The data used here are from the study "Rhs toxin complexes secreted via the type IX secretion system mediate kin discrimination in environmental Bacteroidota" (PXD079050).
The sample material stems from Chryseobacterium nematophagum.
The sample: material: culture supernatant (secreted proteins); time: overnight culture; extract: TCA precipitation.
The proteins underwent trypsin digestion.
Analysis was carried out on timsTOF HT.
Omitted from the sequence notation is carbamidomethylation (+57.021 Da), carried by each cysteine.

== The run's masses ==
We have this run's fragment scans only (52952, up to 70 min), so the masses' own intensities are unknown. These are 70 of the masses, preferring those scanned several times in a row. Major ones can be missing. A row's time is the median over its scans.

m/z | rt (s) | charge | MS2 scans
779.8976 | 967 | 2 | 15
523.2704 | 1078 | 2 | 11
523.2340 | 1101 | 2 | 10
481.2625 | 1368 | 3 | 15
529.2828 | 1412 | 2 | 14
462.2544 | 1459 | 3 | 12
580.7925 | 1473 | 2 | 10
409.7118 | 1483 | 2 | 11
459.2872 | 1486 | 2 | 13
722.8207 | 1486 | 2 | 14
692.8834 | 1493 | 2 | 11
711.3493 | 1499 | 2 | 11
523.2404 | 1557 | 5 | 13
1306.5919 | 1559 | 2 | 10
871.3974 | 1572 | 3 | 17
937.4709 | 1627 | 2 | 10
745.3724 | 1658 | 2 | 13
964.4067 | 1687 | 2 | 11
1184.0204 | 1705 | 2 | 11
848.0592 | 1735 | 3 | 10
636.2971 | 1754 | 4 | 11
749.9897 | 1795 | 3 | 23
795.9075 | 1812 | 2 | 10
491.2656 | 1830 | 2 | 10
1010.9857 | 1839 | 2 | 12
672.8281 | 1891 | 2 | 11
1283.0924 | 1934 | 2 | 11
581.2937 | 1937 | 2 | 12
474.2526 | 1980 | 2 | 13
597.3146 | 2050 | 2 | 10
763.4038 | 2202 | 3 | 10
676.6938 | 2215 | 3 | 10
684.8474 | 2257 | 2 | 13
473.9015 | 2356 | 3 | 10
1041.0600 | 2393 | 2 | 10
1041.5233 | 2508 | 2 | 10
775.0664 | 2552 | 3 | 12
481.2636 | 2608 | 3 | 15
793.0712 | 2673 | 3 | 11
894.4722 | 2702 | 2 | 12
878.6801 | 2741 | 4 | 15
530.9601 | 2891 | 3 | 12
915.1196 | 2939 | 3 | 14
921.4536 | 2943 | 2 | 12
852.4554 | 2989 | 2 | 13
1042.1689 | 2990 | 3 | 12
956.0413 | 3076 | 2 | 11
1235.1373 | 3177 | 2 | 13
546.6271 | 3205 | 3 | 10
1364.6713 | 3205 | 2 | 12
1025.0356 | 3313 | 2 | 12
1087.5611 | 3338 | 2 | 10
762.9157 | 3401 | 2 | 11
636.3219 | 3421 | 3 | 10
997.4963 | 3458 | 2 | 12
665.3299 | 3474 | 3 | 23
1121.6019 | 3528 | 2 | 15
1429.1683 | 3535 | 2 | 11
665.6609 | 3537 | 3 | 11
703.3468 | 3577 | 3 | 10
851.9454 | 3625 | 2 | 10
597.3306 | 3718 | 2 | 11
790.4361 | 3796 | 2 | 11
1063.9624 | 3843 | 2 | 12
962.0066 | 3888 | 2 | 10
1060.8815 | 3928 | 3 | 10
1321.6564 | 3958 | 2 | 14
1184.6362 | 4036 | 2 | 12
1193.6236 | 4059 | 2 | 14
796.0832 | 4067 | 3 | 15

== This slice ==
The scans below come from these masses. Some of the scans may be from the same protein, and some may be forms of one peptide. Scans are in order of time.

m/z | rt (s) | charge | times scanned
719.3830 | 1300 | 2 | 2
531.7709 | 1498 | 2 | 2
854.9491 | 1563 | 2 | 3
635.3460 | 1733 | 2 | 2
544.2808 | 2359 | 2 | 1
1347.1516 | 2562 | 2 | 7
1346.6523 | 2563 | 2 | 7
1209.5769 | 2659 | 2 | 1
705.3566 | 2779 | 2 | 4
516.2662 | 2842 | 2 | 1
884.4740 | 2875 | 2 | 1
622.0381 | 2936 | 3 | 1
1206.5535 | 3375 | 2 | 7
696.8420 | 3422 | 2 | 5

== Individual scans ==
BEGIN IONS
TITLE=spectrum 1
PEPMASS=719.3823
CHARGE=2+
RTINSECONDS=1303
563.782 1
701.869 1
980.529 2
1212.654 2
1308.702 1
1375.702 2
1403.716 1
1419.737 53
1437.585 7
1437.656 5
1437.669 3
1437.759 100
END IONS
Peak assignments: 1212.654 y11, 980.529 y9-NH3, 1437.759 parent
Candidates:
* QPNTPAGEVVNRR - possible

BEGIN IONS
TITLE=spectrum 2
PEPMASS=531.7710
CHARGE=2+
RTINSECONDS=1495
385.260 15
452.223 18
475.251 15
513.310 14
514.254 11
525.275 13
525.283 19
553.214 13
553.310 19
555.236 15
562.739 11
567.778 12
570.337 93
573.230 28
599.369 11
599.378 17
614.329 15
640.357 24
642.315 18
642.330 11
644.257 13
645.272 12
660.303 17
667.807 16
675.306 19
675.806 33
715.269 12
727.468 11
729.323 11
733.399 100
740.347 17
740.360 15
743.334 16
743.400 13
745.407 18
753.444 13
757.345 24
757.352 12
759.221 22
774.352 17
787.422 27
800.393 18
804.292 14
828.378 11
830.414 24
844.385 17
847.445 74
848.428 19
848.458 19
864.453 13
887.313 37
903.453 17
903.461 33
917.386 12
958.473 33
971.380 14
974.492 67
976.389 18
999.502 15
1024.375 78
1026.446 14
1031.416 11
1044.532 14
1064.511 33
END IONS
Peak assignments: 385.260 y3, 513.310 y4, 570.337 y5, 733.399 y6, 847.445 y7, 553.310 y5-NH3, 830.414 y7-NH3, 774.352 b7-NH3
Candidates:
* NTNYGQLPR - confident

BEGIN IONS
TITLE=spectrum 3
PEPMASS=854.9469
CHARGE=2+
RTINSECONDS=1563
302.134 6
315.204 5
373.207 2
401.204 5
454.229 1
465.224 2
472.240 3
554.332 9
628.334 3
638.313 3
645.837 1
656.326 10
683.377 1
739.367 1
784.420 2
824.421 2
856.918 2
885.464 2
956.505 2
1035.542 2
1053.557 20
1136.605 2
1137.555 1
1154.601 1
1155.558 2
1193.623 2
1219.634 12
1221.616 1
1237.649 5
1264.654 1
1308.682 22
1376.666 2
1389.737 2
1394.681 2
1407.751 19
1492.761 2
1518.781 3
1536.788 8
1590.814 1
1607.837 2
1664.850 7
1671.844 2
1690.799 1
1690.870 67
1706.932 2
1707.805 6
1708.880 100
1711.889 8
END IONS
Peak assignments: no ion series assigned
Candidates: unassigned

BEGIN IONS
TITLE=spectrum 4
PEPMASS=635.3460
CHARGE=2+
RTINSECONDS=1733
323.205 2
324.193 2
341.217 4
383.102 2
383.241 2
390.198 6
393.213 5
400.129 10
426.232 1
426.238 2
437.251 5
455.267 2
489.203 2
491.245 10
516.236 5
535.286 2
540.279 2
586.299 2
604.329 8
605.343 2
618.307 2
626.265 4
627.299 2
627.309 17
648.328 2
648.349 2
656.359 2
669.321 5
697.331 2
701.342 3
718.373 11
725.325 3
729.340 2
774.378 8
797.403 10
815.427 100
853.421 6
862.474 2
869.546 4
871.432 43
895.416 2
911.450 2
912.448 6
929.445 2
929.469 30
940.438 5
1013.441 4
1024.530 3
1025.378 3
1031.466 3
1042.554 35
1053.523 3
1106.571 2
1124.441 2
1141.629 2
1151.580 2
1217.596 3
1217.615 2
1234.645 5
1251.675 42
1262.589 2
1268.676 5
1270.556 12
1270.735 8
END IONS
Peak assignments: 390.198 y3, 491.245 y4, 604.329 y5, 718.373 y6, 815.427 y7, 929.469 y8, 1042.554 y9, 1141.629 y10, 341.217 b3, 701.342 y6-NH3, 911.450 y8-H2O, 912.448 y8-NH3, 323.205 b3-H2O, 324.193 b3-NH3, 437.251 b4-H2O, 535.286 b5-NH3, 648.349 b6-H2O, 862.474 b8-H2O, 426.232 PNLT internal, 540.279 PNLTN internal, 669.321 PNLTNE internal
Candidates:
* QVLNPNLTNEK - confident

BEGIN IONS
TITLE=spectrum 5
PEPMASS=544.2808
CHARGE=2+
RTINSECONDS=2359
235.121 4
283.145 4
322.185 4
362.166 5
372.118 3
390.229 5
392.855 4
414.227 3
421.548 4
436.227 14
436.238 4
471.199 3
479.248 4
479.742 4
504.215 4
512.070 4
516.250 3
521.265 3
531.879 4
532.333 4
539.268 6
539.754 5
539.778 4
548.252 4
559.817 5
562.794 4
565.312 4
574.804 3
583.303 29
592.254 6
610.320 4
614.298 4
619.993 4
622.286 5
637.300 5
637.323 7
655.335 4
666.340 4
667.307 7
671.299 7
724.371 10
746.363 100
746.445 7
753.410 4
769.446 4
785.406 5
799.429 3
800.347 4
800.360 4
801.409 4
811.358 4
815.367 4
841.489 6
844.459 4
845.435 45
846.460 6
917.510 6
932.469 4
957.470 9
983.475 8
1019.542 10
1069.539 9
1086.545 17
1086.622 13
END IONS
Peak assignments: 436.227 y4, 583.303 y5, 746.363 y6, 845.435 y7
Candidates:
* NQVYFGFGR - likely

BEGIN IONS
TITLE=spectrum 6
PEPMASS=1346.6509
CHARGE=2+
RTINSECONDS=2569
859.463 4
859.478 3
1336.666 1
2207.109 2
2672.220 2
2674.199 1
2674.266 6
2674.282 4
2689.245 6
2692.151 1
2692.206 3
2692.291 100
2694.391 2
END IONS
Peak assignments: 859.463 y8, 2207.109 y21, 2692.291 parent
Candidates:
* GDANQPNGYIATSTQDTVPSANPFVK - possible

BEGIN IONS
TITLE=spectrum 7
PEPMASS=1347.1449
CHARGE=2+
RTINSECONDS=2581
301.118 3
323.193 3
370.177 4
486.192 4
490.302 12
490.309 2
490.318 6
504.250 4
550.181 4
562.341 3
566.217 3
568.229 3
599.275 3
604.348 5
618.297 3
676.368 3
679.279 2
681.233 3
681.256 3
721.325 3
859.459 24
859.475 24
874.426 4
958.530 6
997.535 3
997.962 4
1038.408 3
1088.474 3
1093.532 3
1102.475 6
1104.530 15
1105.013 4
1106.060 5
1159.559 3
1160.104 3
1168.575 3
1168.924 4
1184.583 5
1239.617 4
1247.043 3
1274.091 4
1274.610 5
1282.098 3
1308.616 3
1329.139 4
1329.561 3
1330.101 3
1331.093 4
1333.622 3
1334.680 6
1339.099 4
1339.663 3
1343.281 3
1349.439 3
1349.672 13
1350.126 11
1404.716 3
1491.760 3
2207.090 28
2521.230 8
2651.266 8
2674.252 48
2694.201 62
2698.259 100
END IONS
Peak assignments: 490.302 y4, 604.348 y5, 859.475 y8, 958.530 y9, 1104.530 y21++, 1168.575 y22++, 2521.230 y24, 486.192 b5, 1102.475 b11, 1159.559 y22-H2O++, 566.217 b6-NH3, 681.256 b7-NH3
Candidates:
* GDANQPN[Deamidated]GYIATSTQDTVPSANPFVK - possible
* GDANQPNGYIATSTQ[Deamidated]DTVPSANPFVK - unlikely
* GDANQ[Deamidated]PNGYIATSTQDTVPSANPFVK - unlikely

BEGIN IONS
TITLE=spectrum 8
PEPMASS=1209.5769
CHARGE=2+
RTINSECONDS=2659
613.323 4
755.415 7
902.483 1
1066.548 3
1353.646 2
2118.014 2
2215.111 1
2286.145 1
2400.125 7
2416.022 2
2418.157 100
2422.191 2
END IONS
Peak assignments: 755.415 y8, 902.483 y9, 2118.014 y22
Candidates:
* WNQGGNVADFGANNAFPAGAGINR - possible

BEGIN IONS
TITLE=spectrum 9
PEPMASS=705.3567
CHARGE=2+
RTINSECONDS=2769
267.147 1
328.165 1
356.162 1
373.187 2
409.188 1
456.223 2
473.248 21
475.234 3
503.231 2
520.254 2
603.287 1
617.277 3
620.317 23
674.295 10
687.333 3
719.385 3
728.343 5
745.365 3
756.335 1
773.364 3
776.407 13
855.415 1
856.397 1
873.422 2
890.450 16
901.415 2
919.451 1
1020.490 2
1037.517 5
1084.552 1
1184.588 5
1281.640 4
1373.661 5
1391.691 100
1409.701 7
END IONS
Peak assignments: 473.248 y4, 620.317 y5, 719.385 y6, 776.407 y7, 890.450 y8, 1037.517 y9, 1184.588 y10, 1281.640 y11, 373.187 b3, 520.254 b4, 456.223 y4-NH3, 603.287 y5-NH3, 873.422 y8-NH3, 1020.490 y9-NH3, 356.162 b3-NH3, 503.231 b4-NH3, 617.277 b5-NH3, 674.295 b6-NH3, 773.364 b7-NH3, 919.451 b8-H2O, 1409.701 parent, 409.188 FFN internal
Candidates:
* QPFFNGVFPSNR - confident

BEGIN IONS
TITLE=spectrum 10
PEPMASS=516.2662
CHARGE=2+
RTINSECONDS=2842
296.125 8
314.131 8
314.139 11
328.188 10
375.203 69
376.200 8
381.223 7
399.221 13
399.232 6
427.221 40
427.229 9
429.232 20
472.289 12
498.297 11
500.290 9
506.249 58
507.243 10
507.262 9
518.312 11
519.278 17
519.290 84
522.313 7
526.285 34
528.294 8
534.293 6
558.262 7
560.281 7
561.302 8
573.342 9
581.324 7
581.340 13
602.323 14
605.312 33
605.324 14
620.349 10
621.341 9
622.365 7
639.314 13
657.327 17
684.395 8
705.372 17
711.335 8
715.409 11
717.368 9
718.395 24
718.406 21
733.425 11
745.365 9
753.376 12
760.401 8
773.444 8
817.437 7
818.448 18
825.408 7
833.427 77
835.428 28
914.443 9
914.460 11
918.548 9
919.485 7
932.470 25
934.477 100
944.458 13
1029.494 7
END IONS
Peak assignments: 375.203 y3, 506.249 y4, 605.312 y5, 718.395 y6, 833.427 y7, 934.477 y8, 314.131 b3, 427.221 b4, 526.285 b5, 657.327 b6, 296.125 b3-H2O, 639.314 b6-H2O, 399.221 a4, 507.262 parent-H2O++, 328.188 DLV internal, 429.232 TDLV internal
Candidates:
* PTDLVMPMK - confident

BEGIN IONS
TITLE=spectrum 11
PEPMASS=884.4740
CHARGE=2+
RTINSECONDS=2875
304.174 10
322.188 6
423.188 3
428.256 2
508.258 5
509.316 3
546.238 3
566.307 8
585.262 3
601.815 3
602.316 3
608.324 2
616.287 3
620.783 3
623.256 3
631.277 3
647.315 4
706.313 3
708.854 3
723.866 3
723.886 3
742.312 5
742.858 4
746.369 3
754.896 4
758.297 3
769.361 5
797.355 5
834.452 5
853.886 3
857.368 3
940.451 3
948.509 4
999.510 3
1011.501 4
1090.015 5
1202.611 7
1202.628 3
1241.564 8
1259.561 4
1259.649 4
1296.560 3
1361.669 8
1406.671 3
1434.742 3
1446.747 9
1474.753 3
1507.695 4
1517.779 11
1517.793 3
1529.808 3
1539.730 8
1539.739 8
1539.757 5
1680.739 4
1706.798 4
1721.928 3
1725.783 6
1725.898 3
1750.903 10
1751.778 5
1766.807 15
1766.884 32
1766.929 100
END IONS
Peak assignments: 834.452 y7, 1202.628 y11, 601.815 y11++, 1446.747 y13, 1517.779 y14, 322.188 b3, 566.307 b5, 1361.669 b13, 1474.753 b14, 304.174 b3-H2O, 602.316 y11++ 13C
Candidates:
* HLAPFPPSSPCVALFK - probable

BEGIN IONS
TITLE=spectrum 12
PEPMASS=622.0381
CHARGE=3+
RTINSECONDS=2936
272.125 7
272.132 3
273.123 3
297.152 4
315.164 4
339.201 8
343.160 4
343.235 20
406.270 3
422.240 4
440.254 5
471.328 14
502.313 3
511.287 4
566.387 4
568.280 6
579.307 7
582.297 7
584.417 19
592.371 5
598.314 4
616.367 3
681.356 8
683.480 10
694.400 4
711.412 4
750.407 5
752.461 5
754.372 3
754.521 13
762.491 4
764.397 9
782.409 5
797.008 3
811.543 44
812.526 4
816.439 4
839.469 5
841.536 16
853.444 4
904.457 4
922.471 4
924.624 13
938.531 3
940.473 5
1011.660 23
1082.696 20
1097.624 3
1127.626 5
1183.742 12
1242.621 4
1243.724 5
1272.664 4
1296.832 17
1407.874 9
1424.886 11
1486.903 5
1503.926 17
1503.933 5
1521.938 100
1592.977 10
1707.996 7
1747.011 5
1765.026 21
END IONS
Peak assignments: 343.235 y3, 471.328 y4, 584.417 y5, 683.480 y6, 754.521 y7, 811.543 y8, 406.270 y8++, 924.624 y9, 1011.660 y10, 1082.696 y11, 1183.742 y12, 592.371 y12++, 1296.832 y13, 1424.886 y14, 1521.938 y15, 1592.977 y16, 1707.996 y17, 1765.026 y18, 272.125 b3, 343.160 b4, 568.280 b6, 681.356 b7, 782.409 b8, 853.444 b9, 940.473 b10, 1407.874 y14-NH3, 1503.926 y15-H2O, 752.461 y15-H2O++, 1747.011 y18-H2O, 764.397 b8-H2O, 922.471 b10-H2O, 616.367 parent-NH3+++, 339.201 PQL internal, 440.254 PQLT internal, 511.287 PQLTA internal
Candidates:
* VGDAPQLTASLGAVLKPVK - confident

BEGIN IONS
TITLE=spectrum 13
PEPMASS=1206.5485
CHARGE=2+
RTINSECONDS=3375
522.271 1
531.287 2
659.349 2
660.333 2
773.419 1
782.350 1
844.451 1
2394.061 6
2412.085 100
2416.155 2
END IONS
Peak assignments: no ion series assigned
Candidates: unassigned

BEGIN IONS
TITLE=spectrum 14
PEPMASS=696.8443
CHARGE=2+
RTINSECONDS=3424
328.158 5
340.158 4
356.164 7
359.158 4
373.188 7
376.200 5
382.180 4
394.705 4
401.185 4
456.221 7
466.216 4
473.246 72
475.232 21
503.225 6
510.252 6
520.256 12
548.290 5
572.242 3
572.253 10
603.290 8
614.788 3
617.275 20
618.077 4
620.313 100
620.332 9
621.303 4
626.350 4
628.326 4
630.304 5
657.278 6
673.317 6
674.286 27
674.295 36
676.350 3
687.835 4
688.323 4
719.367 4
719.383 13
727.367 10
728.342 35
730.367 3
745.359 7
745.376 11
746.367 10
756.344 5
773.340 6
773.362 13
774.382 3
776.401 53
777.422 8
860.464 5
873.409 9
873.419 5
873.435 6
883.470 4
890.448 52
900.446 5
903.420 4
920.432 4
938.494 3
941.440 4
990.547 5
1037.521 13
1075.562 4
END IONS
Compared with scan 9, this peptide measures about 17.02 Da lighter. Recurring here: scan 9's y4, y5, y6, y7, y8 and y9. Moved by the same mass: scan 9's b3 to 356.164, b4 to 503.225.
Peak assignments: 376.200 y3, 473.246 y4, 620.313 y5, 719.383 y6, 776.401 y7, 890.448 y8, 1037.521 y9, 356.164 b3, 503.225 b4, 617.275 b5, 674.295 b6, 773.362 b7, 920.432 b8, 456.221 y4-NH3, 603.290 y5-NH3, 873.419 y8-NH3, 510.252 y9-H2O++, 657.278 b6-NH3, 756.344 b7-NH3, 903.420 b8-NH3, 475.232 a4, 687.835 parent-H2O++, 688.323 parent-NH3++
Candidates:
* [Gln->pyro-Glu]-QPFFNGVFPSNR - confident

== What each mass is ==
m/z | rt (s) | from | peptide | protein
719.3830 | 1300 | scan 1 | QPNTPAGEVVNRR (uncertain) | TonB-dependent receptor (A0A3M7LE47), if the peptide is right
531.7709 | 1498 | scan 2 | NTNYGQLPR | TonB-dependent receptor (A0A3M7LE47)
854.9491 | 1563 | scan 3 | unknown | -
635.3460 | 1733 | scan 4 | QVLNPNLTNEK | TonB-dependent receptor (A0A3M7LE47)
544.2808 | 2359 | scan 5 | NQVYFGFGR (uncertain) | TonB-dependent receptor (A0A3M7LE47), if the peptide is right
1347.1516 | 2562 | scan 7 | GDANQPN[Deamidated]GYIATSTQDTVPSANPFVK (only a guess) | TonB-dependent receptor (A0A3M7LE47), if the peptide is right
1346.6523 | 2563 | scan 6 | GDANQPNGYIATSTQDTVPSANPFVK (uncertain) | TonB-dependent receptor (A0A3M7LE47), if the peptide is right
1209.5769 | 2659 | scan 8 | WNQGGNVADFGANNAFPAGAGINR (uncertain) | TonB-dependent receptor (A0A3M7LE47), if the peptide is right
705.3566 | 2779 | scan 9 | QPFFNGVFPSNR | TonB-dependent receptor (A0A3M7LE47)
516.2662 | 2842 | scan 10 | PTDLVMPMK | BrxA/BrxB family bacilliredoxin (A0A3M7LGQ2)
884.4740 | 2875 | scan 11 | HLAPFPPSSPCVALFK | BrxA/BrxB family bacilliredoxin (A0A3M7LGQ2)
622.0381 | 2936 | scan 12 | VGDAPQLTASLGAVLKPVK | TonB-dependent receptor (A0A3M7LE47)
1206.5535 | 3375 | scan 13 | unknown | -
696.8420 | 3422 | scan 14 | [Gln->pyro-Glu]-QPFFNGVFPSNR | TonB-dependent receptor (A0A3M7LE47)

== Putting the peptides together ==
- Scans 2, 4, 9, 12 and 14: 4 peptides of TonB-dependent receptor (D1632_03275, A0A3M7LE47). These scans cover residues 343-351, 583-605 and 727-745 of its 867 residues. Scans 1, 5, 6, 7 and 8 may belong here too.
- Scans 10 and 11: 2 peptides of BrxA/BrxB family bacilliredoxin (D1632_01705, A0A3M7LGQ2). These scans cover residues 3-11 and 88-103 of its 136 residues.